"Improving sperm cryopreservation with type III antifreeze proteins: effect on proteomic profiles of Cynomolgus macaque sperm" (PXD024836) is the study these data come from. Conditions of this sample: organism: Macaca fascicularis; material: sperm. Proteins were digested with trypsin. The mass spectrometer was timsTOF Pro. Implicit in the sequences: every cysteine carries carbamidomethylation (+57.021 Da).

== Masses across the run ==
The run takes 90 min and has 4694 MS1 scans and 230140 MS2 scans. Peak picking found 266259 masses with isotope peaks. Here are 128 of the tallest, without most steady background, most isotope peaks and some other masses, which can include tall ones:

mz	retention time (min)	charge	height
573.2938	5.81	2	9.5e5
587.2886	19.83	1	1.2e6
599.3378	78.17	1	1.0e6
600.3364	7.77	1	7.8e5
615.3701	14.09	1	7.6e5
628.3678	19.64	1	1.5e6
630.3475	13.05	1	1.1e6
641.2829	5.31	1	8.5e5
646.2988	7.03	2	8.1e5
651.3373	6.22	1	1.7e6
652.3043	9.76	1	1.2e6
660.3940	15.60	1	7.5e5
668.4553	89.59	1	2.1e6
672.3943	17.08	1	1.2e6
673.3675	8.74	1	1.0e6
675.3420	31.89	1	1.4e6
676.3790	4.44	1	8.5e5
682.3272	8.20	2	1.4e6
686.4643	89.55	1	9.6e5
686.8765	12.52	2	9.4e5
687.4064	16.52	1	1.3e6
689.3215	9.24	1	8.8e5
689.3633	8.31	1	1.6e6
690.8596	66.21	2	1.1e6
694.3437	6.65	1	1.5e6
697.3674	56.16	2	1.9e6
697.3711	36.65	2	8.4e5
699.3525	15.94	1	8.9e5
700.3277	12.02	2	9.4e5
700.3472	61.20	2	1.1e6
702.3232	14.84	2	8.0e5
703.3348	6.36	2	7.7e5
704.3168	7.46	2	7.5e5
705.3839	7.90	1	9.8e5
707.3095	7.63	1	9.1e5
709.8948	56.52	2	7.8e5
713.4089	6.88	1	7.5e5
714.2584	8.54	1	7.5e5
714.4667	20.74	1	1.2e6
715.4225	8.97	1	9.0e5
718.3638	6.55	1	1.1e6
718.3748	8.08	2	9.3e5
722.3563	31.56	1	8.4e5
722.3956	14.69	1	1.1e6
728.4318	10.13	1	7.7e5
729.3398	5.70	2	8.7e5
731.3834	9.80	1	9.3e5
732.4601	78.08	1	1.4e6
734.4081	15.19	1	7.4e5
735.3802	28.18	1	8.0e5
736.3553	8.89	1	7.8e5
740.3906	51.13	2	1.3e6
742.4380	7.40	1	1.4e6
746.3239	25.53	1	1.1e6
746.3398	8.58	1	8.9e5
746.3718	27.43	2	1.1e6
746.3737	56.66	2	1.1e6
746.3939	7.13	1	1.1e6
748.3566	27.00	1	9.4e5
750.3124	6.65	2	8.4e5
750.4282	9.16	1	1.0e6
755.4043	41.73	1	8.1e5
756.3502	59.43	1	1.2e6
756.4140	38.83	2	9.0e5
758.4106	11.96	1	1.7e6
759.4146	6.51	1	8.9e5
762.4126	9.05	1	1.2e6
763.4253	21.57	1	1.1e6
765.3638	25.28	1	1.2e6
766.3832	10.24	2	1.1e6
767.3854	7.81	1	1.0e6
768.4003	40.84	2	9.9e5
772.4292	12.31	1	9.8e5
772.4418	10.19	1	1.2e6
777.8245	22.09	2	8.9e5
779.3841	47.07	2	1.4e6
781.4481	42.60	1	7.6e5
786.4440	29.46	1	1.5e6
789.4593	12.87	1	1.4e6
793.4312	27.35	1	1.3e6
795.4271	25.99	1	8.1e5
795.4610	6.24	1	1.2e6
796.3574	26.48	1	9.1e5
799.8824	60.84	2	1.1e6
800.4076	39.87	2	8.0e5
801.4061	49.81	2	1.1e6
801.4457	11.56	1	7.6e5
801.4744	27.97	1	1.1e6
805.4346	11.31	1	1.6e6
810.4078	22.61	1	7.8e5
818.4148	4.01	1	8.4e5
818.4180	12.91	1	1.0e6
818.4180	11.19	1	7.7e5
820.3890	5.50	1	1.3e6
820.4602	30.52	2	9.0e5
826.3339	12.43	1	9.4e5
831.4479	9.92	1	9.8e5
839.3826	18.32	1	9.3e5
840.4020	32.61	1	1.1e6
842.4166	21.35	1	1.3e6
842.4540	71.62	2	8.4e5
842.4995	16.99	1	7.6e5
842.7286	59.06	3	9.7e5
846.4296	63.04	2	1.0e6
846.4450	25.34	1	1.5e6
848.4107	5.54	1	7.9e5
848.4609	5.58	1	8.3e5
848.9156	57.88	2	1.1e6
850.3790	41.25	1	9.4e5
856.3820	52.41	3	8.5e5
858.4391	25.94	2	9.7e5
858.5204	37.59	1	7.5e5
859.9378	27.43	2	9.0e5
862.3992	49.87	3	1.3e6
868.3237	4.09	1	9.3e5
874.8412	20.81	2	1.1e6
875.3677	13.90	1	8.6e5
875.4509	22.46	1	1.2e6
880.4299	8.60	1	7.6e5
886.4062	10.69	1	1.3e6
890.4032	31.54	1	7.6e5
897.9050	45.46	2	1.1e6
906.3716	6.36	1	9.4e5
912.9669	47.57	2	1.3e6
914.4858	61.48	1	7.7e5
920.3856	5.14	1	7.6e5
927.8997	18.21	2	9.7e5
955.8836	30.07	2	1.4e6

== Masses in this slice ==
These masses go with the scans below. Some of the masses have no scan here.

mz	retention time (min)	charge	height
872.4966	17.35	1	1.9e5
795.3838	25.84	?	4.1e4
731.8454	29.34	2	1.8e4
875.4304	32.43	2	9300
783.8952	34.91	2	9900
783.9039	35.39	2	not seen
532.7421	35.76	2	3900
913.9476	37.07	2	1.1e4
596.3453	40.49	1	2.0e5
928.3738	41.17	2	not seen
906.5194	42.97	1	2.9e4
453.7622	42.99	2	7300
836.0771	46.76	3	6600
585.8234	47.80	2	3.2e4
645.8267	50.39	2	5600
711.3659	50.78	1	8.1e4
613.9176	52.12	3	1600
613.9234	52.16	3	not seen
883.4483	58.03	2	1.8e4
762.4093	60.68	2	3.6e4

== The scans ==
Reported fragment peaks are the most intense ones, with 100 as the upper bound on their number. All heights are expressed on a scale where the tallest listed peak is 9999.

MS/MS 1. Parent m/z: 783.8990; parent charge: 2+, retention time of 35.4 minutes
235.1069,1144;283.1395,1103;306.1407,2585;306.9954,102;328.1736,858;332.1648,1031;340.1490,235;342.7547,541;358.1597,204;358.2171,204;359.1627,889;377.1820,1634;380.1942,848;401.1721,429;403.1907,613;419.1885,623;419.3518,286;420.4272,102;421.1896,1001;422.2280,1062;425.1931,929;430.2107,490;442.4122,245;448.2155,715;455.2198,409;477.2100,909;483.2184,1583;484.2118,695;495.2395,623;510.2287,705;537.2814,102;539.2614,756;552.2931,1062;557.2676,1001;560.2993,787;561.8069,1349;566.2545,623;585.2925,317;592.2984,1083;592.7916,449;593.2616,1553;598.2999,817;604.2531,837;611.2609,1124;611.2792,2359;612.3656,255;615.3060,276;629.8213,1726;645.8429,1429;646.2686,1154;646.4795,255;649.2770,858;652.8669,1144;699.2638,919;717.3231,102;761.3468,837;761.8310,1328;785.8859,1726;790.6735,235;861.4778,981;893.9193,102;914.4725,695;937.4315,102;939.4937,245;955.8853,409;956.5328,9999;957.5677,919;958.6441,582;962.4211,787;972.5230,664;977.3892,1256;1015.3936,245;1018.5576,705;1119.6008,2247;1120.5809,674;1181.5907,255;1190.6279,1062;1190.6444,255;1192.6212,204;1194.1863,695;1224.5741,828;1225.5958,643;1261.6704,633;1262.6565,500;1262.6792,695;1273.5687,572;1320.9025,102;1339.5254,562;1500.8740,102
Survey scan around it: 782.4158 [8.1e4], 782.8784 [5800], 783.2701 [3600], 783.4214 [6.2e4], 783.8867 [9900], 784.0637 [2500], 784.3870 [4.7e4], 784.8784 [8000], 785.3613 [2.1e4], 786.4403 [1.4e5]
Candidate sequences:
  GFTAAYPTQSSIPVK (confidence 0.90)
Peak identities: y9 956.5328, y10 1119.6008, y10++ 560.2993, y11 1190.6444, y12 1261.6704, b3 306.1407, b4 377.1820, b5 448.2155, b6 611.2792, b9 937.4315, b12 1224.5741, y6-H2O 612.3656, y9-NH3 939.4937, b4-H2O 359.1627, b5-H2O 430.2107, b6-H2O 593.2616, y12 isotope 1262.6792

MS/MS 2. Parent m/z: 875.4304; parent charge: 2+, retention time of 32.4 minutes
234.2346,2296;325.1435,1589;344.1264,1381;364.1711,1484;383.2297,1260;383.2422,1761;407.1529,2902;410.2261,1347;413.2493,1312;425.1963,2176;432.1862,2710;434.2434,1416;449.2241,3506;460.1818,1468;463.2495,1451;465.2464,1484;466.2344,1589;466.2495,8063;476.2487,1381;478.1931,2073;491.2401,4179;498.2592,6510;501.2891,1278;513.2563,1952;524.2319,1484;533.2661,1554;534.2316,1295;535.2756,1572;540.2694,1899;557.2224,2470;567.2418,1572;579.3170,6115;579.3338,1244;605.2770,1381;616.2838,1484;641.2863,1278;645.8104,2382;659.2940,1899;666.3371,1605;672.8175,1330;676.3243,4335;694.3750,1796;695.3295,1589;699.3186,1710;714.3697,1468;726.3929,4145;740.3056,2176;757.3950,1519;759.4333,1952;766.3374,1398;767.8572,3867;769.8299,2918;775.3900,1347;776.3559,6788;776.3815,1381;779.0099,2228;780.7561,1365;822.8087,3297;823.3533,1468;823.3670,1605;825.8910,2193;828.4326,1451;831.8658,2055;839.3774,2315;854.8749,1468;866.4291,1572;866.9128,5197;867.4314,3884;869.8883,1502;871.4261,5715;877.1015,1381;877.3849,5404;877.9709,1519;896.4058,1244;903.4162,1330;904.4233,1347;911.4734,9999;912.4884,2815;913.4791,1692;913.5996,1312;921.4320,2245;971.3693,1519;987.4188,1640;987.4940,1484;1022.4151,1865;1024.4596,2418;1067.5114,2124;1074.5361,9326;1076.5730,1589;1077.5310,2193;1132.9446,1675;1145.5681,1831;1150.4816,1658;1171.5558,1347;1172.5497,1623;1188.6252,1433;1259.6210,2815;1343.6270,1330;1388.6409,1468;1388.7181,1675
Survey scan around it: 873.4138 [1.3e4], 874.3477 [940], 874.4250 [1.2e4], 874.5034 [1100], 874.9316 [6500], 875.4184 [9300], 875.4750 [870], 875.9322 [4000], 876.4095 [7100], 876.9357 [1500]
Candidate sequences:
  VVYENAYGQFIGPHR (confidence 0.99)
Peak identities: y4 466.2495, y5 579.3338, y6 726.3929, y8 911.4734, y9 1074.5361, y10 1145.5681, y11 1259.6210, y12 1388.6409, y13++ 776.3815, y14++ 825.8910, b4 491.2401, b5 605.2770, b6 676.3243, b7 839.3774, b8 896.4058, b9 1024.4596, b10 1171.5558, y4-NH3 449.2241, y13-NH3++ 767.8572, b6-NH3 659.2940, a4 463.2495, parent-H2O++ 866.4291, parent-NH3++ 866.9128, internal-YEN 407.1529, b10 isotope 1172.5497

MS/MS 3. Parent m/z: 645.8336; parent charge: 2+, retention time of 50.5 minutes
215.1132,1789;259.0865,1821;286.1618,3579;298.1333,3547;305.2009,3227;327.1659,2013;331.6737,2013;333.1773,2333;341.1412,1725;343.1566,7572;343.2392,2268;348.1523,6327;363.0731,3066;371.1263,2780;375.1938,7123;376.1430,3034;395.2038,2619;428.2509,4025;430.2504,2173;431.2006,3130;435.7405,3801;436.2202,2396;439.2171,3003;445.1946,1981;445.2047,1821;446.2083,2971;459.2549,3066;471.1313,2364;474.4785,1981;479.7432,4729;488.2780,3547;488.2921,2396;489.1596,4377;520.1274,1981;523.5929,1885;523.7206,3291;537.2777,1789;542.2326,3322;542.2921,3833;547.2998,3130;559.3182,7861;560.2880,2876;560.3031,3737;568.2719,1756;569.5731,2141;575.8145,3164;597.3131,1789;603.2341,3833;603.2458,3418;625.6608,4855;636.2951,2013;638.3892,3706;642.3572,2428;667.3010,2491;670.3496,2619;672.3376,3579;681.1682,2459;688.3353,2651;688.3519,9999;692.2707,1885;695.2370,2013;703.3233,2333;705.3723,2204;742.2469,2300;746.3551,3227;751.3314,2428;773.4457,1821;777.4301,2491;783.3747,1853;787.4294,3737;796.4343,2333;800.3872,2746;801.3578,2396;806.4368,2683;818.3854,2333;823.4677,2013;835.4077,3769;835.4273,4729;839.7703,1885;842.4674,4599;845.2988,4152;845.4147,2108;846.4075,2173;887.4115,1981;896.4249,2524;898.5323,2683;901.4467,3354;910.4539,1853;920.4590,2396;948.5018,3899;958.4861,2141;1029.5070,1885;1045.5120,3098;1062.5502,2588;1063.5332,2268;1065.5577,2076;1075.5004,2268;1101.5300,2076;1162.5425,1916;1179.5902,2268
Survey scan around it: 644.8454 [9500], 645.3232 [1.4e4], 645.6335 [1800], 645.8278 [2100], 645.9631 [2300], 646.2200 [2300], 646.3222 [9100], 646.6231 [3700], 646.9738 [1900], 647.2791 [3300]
Candidate sequences:
  LDNLFEALNNK (confidence 0.99)
Peak identities: y3 375.1938, y4 488.2780, y5 559.3182, y6 688.3519, y7 835.4273, y8 948.5018, y9 1062.5502, b3 343.1566, y5-NH3 542.2921, y6-H2O 670.3496, y7-NH3 818.3854, y9-NH3 1045.5120, b4-NH3 439.2171, internal-FEA 348.1523

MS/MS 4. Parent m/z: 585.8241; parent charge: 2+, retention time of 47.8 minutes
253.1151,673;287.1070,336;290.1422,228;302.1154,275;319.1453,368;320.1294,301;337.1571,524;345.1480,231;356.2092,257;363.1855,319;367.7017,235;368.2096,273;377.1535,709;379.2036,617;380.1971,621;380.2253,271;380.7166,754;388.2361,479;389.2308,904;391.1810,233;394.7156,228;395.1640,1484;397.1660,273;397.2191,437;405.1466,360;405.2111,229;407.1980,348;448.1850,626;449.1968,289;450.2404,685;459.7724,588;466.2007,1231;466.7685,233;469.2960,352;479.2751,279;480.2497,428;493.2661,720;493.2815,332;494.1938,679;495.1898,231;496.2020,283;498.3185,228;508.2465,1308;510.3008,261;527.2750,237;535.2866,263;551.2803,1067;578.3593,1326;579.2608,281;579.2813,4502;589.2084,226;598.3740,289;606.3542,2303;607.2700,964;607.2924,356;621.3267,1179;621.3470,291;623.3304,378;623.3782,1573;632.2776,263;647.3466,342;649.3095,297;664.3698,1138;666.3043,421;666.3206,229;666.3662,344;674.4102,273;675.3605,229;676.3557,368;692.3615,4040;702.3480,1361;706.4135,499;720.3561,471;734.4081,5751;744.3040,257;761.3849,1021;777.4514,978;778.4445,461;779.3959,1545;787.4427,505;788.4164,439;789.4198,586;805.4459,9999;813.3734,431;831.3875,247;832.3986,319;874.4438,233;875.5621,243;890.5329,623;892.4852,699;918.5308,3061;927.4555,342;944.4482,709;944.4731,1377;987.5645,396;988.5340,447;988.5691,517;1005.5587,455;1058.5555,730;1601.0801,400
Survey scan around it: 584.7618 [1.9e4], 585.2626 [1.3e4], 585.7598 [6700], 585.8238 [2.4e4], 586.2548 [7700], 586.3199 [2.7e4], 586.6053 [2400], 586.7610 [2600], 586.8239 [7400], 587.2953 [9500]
Candidate sequences:
  LLIEHQAISF (confidence 0.99)
Peak identities: y2 253.1151, y6 702.3480, y7 831.3875, y8 944.4731, b4 469.2960, b5 606.3542, b6 734.4081, b7 805.4459, b8 918.5308, b8++ 459.7724, b9 1005.5587, y7-H2O 813.3734, y7-H2O++ 407.1980, b7-H2O 787.4427, b7-NH3 788.4164, b7-NH3++ 394.7156, b9-NH3 988.5340, a5 578.3593, a6 706.4135, a7 777.4514, a8 890.5329, internal-HQA 337.1571, internal-EHQ-H2O 377.1535, internal-EHQ 395.1640, internal-HQAI 450.2404, internal-EHQA 466.2007, internal-IEHQ 508.2465

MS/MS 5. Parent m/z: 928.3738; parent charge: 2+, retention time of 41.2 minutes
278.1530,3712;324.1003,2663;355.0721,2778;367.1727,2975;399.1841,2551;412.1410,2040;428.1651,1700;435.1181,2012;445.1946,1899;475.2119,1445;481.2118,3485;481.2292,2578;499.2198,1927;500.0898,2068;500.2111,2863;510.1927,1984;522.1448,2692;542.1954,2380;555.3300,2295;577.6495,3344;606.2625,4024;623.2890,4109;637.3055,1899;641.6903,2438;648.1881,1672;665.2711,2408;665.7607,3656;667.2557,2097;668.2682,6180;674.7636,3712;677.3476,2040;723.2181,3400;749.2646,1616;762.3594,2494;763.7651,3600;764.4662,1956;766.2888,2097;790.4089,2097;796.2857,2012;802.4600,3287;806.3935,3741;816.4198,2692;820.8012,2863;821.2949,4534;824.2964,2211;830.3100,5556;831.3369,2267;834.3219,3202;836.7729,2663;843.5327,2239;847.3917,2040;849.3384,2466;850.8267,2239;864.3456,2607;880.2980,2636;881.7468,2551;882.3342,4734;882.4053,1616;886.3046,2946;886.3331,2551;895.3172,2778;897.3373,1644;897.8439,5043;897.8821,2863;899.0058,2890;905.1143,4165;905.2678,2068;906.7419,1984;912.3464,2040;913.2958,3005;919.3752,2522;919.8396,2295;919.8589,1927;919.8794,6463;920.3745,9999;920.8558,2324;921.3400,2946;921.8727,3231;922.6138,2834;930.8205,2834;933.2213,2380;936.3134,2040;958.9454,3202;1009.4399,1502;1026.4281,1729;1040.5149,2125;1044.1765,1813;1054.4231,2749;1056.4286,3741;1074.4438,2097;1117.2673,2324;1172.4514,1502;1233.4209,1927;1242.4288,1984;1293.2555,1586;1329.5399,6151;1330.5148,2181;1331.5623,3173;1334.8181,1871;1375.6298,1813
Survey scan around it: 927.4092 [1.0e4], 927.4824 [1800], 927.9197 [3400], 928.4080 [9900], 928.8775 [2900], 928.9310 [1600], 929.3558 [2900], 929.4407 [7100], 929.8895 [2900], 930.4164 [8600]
Candidate sequences:
  EPWNPCELYQGM[+15.9949]CR (confidence 0.60)
Peak identities: y5 667.2557, y10 1329.5399, y10++ 665.2711, b8 1026.4281, y4-CH4SO 475.2119, b4-NH3 510.1927, b5-H2O 606.2625, b6-H2O 766.2888, b9-NH3 1172.4514, parent-H2O++ 919.3752, parent-NH3++ 919.8589

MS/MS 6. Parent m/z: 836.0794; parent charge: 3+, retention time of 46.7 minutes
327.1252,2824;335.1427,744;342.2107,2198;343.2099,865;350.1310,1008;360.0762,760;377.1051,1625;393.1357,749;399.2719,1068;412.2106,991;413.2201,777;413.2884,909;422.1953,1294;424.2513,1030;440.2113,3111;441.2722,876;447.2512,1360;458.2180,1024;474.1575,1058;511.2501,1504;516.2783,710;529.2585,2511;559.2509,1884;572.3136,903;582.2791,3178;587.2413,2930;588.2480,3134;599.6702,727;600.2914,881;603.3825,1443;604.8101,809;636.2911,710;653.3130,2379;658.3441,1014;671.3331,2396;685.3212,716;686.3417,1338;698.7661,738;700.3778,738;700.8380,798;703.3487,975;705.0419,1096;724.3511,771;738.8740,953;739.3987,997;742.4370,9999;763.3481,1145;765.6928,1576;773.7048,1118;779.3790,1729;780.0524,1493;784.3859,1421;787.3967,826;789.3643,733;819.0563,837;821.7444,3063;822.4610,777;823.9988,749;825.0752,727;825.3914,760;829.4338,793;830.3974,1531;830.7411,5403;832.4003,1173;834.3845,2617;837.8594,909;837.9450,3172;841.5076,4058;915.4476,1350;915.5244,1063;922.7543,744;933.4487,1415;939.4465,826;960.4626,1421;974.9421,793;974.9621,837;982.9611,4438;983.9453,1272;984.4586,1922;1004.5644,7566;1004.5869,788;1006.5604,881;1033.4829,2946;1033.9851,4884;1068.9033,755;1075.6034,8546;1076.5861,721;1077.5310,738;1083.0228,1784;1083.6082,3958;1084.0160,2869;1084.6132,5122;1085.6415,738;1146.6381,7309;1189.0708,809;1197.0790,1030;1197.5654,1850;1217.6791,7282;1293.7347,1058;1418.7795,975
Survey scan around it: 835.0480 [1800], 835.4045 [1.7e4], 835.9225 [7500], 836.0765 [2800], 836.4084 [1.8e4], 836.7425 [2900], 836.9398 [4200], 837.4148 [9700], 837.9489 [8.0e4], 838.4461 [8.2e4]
Candidate sequences:
  IGK[+43.0058]VTSEELHYFVQNHFTSAR (confidence 0.40)
Peak identities: y7 832.4003, y8 960.4626, y15++ 939.4465, y16++ 982.9611, y17++ 1033.4829, y18++ 1083.0228, y19+++ 779.3790, y20++ 1197.0790, b3 342.2107, b4-NH3 424.2513, y17++ isotope 1033.9851

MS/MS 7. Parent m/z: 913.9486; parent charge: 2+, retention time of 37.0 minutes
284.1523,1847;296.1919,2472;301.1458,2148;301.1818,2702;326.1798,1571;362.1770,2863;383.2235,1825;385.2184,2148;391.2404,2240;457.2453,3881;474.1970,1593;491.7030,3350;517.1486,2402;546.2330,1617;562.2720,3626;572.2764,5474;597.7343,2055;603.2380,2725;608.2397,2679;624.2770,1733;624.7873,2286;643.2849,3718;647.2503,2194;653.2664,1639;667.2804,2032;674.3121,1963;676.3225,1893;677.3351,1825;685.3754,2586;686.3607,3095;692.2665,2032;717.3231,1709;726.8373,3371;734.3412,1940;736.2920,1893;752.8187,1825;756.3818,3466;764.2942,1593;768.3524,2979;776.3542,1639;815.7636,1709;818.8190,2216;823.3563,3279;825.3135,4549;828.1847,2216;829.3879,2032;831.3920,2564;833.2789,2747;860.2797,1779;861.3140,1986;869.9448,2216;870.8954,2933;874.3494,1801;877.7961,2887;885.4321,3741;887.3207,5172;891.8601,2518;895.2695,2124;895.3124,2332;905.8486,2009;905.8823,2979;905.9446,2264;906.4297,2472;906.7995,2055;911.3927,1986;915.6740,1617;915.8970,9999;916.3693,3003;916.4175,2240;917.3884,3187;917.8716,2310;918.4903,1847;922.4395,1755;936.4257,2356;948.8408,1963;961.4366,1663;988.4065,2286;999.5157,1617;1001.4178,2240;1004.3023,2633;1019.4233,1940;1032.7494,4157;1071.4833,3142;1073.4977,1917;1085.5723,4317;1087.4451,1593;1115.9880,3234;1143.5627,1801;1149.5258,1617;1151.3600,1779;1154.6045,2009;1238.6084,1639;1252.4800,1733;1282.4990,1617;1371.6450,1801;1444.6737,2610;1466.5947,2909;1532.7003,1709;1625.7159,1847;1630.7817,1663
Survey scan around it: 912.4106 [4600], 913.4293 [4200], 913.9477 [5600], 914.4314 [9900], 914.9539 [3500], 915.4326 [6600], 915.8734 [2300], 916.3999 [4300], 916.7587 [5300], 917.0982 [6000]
Candidate sequences:
  PVVSCQASLEALDNPAR (confidence 0.70)
Peak identities: y4 457.2453, y5 572.2764, y6 685.3754, y7 756.3818, y8 885.4321, y10 1085.5723, y13 1444.6737, y15 1630.7817, b3 296.1919, b4 383.2235, b8 829.3879, y3-NH3 326.1798, b12-NH3 1238.6084

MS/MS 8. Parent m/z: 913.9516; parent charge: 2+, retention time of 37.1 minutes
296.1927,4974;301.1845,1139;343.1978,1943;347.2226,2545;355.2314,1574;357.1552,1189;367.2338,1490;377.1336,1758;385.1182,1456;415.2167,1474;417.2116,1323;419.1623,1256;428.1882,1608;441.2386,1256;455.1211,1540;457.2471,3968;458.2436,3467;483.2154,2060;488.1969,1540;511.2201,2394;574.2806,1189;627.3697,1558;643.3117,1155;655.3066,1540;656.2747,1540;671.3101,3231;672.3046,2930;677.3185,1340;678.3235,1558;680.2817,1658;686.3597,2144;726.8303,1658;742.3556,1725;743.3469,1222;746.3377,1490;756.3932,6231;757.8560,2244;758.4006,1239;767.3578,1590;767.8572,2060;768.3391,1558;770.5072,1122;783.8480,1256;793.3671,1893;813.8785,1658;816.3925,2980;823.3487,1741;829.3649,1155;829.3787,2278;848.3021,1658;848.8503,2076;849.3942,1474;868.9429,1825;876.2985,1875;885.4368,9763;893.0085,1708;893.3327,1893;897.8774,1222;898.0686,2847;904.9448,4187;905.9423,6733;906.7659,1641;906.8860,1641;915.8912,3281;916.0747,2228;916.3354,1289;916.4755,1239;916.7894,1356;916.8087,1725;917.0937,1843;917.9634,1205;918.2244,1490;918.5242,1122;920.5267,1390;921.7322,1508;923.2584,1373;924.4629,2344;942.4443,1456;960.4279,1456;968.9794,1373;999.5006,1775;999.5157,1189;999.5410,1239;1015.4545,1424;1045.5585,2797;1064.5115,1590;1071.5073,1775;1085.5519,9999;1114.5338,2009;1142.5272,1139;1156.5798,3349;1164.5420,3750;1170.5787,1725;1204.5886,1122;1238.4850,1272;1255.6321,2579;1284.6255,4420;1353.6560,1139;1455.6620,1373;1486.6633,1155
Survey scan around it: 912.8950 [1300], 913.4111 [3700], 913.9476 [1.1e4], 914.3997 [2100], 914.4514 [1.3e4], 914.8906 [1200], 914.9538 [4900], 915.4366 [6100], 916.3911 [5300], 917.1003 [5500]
Candidate sequences:
  PVVSCQASLEALDNPAR (confidence 0.99)
Peak identities: y4 457.2471, y7 756.3932, y8 885.4368, y10 1085.5519, y11 1156.5798, y12 1284.6255, b3 296.1927, b6 671.3101, b7 742.3556, b8 829.3787, b10 1071.5073, b11 1142.5272, b12 1255.6321, b9-H2O 924.4629, parent-H2O++ 904.9448

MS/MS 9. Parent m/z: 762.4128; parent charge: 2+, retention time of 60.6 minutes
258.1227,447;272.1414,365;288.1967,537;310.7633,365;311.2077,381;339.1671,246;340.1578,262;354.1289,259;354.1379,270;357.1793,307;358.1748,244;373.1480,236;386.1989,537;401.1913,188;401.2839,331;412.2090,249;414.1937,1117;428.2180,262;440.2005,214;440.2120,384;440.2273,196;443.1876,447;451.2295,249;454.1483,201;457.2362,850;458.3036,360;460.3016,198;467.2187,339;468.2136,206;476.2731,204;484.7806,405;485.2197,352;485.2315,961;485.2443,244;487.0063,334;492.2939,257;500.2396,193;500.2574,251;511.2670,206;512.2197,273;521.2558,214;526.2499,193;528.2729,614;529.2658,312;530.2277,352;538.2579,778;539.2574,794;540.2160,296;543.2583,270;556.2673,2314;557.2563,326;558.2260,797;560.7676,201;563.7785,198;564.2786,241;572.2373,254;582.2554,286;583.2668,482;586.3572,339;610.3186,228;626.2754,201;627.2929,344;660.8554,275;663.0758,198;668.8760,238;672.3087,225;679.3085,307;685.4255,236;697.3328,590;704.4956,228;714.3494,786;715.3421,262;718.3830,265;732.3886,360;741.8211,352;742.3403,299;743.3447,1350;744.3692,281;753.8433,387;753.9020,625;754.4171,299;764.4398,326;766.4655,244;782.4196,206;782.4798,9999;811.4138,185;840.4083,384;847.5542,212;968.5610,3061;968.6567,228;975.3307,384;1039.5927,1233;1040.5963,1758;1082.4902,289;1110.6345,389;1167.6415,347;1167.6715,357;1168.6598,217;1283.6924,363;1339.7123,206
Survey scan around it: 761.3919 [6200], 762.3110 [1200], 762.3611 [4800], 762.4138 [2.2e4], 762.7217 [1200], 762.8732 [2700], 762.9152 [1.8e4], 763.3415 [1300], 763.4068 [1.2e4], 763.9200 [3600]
Candidate sequences:
  ALGDGAAWPVQGLIR (confidence 0.99)
Peak identities: y2 288.1967, y3 401.2839, y4 458.3036, y5 586.3572, y6 685.4255, y7 782.4798, y8 968.5610, y8++ 484.7806, y9 1039.5927, y10 1110.6345, y11 1167.6715, y13 1339.7123, b4 357.1793, b5 414.1937, b6 485.2315, b7 556.2673, b8 742.3403, y8-NH3++ 476.2731, y14-NH3++ 718.3830, b4-H2O 339.1671, b6-H2O 467.2187, b7-H2O 538.2579, a5 386.1989, a6 457.2362, a7 528.2729, a8 714.3494, parent-NH3++ 753.9020, internal-AW 258.1227

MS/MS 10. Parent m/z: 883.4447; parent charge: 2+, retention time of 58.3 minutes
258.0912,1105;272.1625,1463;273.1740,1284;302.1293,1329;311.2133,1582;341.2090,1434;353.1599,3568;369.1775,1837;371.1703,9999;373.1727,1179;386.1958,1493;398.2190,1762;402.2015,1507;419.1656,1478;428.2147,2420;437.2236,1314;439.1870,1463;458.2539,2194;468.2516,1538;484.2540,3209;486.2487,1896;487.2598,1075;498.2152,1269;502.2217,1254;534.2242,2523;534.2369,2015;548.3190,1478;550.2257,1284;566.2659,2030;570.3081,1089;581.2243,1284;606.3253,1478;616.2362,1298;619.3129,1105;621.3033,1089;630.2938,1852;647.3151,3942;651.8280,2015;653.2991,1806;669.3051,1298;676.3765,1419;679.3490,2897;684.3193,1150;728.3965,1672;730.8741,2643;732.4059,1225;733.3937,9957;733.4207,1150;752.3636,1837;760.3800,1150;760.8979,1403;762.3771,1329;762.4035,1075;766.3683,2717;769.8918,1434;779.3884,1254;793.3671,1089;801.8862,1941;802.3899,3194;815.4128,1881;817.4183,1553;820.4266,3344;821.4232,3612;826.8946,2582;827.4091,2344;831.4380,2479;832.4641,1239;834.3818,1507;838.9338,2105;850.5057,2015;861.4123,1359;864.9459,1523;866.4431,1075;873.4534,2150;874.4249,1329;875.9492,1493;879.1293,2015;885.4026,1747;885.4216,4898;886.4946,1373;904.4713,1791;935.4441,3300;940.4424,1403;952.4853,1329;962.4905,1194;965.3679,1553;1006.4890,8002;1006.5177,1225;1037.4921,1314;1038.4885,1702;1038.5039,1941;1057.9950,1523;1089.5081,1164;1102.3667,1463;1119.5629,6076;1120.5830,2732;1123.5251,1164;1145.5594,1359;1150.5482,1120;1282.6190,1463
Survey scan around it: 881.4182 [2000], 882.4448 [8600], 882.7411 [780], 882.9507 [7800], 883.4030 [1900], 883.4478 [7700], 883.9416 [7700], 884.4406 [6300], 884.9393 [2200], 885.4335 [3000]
Candidate sequences:
  LPCIYLADSGGAYLPR (confidence 0.99)
Peak identities: y4 548.3190, y6 676.3765, y7 733.3937, y8 820.4266, y9 935.4441, y10 1006.4890, y11 1119.5629, y12 1282.6190, y15++ 826.8946, b3 371.1703, b4 484.2540, b5 647.3151, b7 831.4380, y8-NH3++ 402.2015, b3-H2O 353.1599, parent-H2O++ 874.4249, internal-PCIY 534.2369

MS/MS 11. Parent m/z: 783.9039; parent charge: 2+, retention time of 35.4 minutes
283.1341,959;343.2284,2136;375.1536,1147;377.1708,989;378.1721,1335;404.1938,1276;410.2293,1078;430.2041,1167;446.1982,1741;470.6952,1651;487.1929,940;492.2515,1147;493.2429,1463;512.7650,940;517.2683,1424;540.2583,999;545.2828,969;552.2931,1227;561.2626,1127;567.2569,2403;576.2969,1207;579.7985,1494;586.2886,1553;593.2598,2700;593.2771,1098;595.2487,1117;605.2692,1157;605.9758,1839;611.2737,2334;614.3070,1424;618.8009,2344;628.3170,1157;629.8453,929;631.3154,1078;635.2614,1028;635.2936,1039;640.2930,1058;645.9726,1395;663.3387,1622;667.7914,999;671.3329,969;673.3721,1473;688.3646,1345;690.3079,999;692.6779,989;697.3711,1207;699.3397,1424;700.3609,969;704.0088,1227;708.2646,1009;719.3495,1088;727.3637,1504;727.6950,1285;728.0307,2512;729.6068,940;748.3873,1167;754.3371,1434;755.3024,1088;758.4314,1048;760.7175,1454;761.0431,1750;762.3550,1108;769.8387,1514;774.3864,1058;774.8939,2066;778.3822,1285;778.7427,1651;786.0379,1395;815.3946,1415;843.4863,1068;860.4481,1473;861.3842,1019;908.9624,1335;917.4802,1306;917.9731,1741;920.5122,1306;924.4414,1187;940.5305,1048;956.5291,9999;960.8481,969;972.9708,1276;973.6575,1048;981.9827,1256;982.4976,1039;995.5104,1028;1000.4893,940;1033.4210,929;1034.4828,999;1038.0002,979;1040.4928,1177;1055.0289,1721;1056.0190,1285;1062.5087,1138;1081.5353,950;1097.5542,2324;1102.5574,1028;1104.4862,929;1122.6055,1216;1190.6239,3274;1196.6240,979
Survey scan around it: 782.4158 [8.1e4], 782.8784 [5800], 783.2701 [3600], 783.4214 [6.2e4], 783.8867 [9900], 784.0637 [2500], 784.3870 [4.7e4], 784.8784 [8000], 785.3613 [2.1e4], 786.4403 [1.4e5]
Same precursor as scan 1 and at about the same time. Shared peaks include scan 1's b6, y9 and y11.
Candidate sequences:
  GFTAAYPTQSSIPVK (confidence 0.90)
Peak identities: y3 343.2284, y7 758.4314, y9 956.5291, y11 1190.6239, b6 611.2737, y10-NH3 1102.5574, b5-H2O 430.2041, b6-H2O 593.2598, b7-H2O 690.3079, parent-H2O++ 774.8939

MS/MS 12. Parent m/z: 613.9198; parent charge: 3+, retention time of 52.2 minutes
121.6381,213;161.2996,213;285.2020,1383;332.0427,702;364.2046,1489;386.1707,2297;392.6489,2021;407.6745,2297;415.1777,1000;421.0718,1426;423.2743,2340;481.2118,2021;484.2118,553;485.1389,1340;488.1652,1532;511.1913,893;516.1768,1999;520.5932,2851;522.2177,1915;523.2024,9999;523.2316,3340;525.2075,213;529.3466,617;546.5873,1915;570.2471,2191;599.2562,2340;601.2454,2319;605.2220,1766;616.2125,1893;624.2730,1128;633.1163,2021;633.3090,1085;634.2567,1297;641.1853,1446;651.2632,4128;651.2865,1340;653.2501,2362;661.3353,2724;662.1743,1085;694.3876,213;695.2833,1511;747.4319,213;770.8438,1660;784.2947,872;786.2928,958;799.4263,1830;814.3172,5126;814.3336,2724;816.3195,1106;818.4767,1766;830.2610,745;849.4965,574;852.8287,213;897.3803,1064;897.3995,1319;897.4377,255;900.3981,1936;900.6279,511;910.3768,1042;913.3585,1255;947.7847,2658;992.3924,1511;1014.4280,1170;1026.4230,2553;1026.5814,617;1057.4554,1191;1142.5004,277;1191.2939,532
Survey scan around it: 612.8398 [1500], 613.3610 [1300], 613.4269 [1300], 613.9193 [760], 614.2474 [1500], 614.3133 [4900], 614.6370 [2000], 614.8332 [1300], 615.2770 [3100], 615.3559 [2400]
Candidate sequences:
  EPWNPCELYQGMCR (confidence 0.90)
Peak identities: y4 523.2024, y5 651.2632, y6 814.3336, y6++ 407.6745, b5 624.2730, b6 784.2947, b7 913.3585, b8 1026.4230, y7-NH3 910.3768

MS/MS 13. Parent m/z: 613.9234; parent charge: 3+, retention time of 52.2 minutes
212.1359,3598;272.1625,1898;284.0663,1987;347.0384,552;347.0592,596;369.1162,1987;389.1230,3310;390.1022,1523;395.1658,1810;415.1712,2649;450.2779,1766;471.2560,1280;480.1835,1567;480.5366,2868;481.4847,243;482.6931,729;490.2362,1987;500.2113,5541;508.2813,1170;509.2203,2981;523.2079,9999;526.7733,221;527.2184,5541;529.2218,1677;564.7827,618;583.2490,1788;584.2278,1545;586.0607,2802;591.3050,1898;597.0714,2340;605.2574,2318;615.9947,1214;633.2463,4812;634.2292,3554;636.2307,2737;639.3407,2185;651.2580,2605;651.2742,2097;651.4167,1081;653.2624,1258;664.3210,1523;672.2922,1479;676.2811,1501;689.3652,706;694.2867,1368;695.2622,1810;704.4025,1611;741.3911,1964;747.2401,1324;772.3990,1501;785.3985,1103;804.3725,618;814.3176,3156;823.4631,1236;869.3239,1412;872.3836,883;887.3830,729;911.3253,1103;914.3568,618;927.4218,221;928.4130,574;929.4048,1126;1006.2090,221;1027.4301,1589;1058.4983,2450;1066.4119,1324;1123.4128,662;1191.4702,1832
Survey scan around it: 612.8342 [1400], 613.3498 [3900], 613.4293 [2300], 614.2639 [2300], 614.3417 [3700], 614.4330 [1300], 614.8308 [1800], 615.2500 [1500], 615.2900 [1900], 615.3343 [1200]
Same precursor as scan 12 and at about the same time. Recurring here: that scan's y4, y5 and y6.
Candidate sequences:
  EPWNPCELYQGMCR (confidence 0.90)
Peak identities: y4 523.2079, y5 651.2742, y6 814.3176, y7 927.4218, b4 527.2184, y5-NH3 634.2292, b3-H2O 395.1658, b4-H2O 509.2203, internal-PCEL 500.2113

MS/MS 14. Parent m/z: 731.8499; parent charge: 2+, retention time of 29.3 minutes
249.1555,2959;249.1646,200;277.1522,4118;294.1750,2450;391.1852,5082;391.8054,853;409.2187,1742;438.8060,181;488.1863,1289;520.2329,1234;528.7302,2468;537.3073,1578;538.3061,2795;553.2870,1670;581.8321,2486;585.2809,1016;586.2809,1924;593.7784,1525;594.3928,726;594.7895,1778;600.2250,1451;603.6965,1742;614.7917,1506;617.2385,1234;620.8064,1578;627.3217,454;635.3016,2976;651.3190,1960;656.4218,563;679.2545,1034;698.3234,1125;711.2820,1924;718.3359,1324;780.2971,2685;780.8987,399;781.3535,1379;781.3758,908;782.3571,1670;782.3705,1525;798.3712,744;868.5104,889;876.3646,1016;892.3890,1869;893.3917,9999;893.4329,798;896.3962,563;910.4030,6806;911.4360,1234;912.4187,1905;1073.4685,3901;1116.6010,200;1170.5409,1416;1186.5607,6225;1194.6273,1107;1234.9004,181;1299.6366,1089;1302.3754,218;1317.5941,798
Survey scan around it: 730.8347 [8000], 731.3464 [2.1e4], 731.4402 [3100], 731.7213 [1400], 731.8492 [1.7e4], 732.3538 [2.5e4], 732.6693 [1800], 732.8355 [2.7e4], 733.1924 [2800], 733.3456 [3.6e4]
Candidate sequences:
  YLLYEDEKDFK (confidence 0.99)
Peak identities: y2 294.1750, y4 537.3073, y6 781.3758, y6++ 391.1852, y7 910.4030, y8 1073.4685, y9 1186.5607, y9++ 593.7784, y10 1299.6366, b2 277.1522, b4 553.2870, b9++ 585.2809, y7-H2O 892.3890, y7-NH3 893.3917, y8-NH3++ 528.7302, a2 249.1555, internal-EKDF 520.2329

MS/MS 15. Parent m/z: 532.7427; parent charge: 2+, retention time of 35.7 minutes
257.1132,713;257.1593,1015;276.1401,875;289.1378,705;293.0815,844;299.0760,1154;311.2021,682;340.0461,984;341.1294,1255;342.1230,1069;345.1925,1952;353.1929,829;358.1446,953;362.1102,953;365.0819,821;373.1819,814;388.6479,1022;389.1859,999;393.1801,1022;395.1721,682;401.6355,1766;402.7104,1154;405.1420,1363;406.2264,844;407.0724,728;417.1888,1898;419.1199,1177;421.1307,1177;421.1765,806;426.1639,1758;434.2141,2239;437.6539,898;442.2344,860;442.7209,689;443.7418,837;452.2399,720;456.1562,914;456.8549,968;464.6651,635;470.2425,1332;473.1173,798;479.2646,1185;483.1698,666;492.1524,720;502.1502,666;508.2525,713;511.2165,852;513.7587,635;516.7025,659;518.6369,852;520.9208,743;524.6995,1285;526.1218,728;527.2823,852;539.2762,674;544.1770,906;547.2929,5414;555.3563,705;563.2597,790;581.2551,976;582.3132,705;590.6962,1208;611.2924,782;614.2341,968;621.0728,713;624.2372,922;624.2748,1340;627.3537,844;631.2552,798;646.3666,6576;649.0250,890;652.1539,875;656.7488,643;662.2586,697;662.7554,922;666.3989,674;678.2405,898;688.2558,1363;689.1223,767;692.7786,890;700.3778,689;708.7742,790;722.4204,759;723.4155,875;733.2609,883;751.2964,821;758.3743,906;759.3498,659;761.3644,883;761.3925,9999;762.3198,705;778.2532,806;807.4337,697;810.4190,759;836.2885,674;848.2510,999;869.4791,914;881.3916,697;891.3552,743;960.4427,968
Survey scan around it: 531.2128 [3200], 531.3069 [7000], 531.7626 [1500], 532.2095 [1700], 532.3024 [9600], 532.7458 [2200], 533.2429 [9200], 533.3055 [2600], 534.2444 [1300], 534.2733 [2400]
Candidate sequences:
  DGMDVLCVR (confidence 0.99)
Peak identities: y3 434.2141, y4 547.2929, y5 646.3666, y6 761.3925, b4 419.1199, y2-NH3 257.1593, y3-NH3 417.1888

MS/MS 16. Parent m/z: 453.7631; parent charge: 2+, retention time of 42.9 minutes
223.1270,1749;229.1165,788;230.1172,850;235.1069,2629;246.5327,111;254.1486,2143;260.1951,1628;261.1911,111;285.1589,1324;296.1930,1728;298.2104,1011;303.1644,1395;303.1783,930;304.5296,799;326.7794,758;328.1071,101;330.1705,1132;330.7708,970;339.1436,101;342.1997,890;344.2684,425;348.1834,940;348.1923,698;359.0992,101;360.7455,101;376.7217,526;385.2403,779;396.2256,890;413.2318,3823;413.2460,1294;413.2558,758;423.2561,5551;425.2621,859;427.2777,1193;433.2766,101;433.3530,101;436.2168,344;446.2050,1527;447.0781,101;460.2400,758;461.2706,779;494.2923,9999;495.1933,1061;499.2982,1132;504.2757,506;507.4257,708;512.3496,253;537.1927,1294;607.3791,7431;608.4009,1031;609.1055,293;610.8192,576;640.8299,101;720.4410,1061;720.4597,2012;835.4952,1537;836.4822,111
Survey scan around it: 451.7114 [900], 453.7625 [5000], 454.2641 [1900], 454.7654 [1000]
Candidate sequences:
  ADLIAYLK (confidence 0.95)
Peak identities: y2 260.1951, y3 423.2561, y4 494.2923, y5 607.3791, y6 720.4597, y7 835.4952, b4 413.2318, a4 385.2403, internal-DL 229.1165, internal-AY 235.1069, internal-LIA 298.2104, internal-DLI 342.1997, internal-IAY 348.1923, internal-LIAY 461.2706

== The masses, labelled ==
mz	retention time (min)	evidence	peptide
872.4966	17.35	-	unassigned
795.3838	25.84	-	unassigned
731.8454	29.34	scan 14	YLLYEDEKDFK
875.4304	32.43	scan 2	VVYENAYGQFIGPHR
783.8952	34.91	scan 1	GFTAAYPTQSSIPVK
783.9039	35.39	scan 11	GFTAAYPTQSSIPVK
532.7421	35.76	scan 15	DGMDVLCVR
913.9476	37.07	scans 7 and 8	PVVSCQASLEALDNPAR
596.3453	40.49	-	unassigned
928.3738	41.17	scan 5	EPWNPCELYQGM[+15.9949]CR (uncertain)
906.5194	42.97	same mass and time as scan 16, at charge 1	ADLIAYLK
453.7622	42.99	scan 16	ADLIAYLK
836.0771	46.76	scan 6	IGK[+43.0058]VTSEELHYFVQNHFTSAR (only a guess)
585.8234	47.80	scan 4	LLIEHQAISF
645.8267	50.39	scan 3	LDNLFEALNNK
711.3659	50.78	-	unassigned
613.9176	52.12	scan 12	EPWNPCELYQGMCR
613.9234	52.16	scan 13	EPWNPCELYQGMCR
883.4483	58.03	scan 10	LPCIYLADSGGAYLPR
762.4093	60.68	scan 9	ALGDGAAWPVQGLIR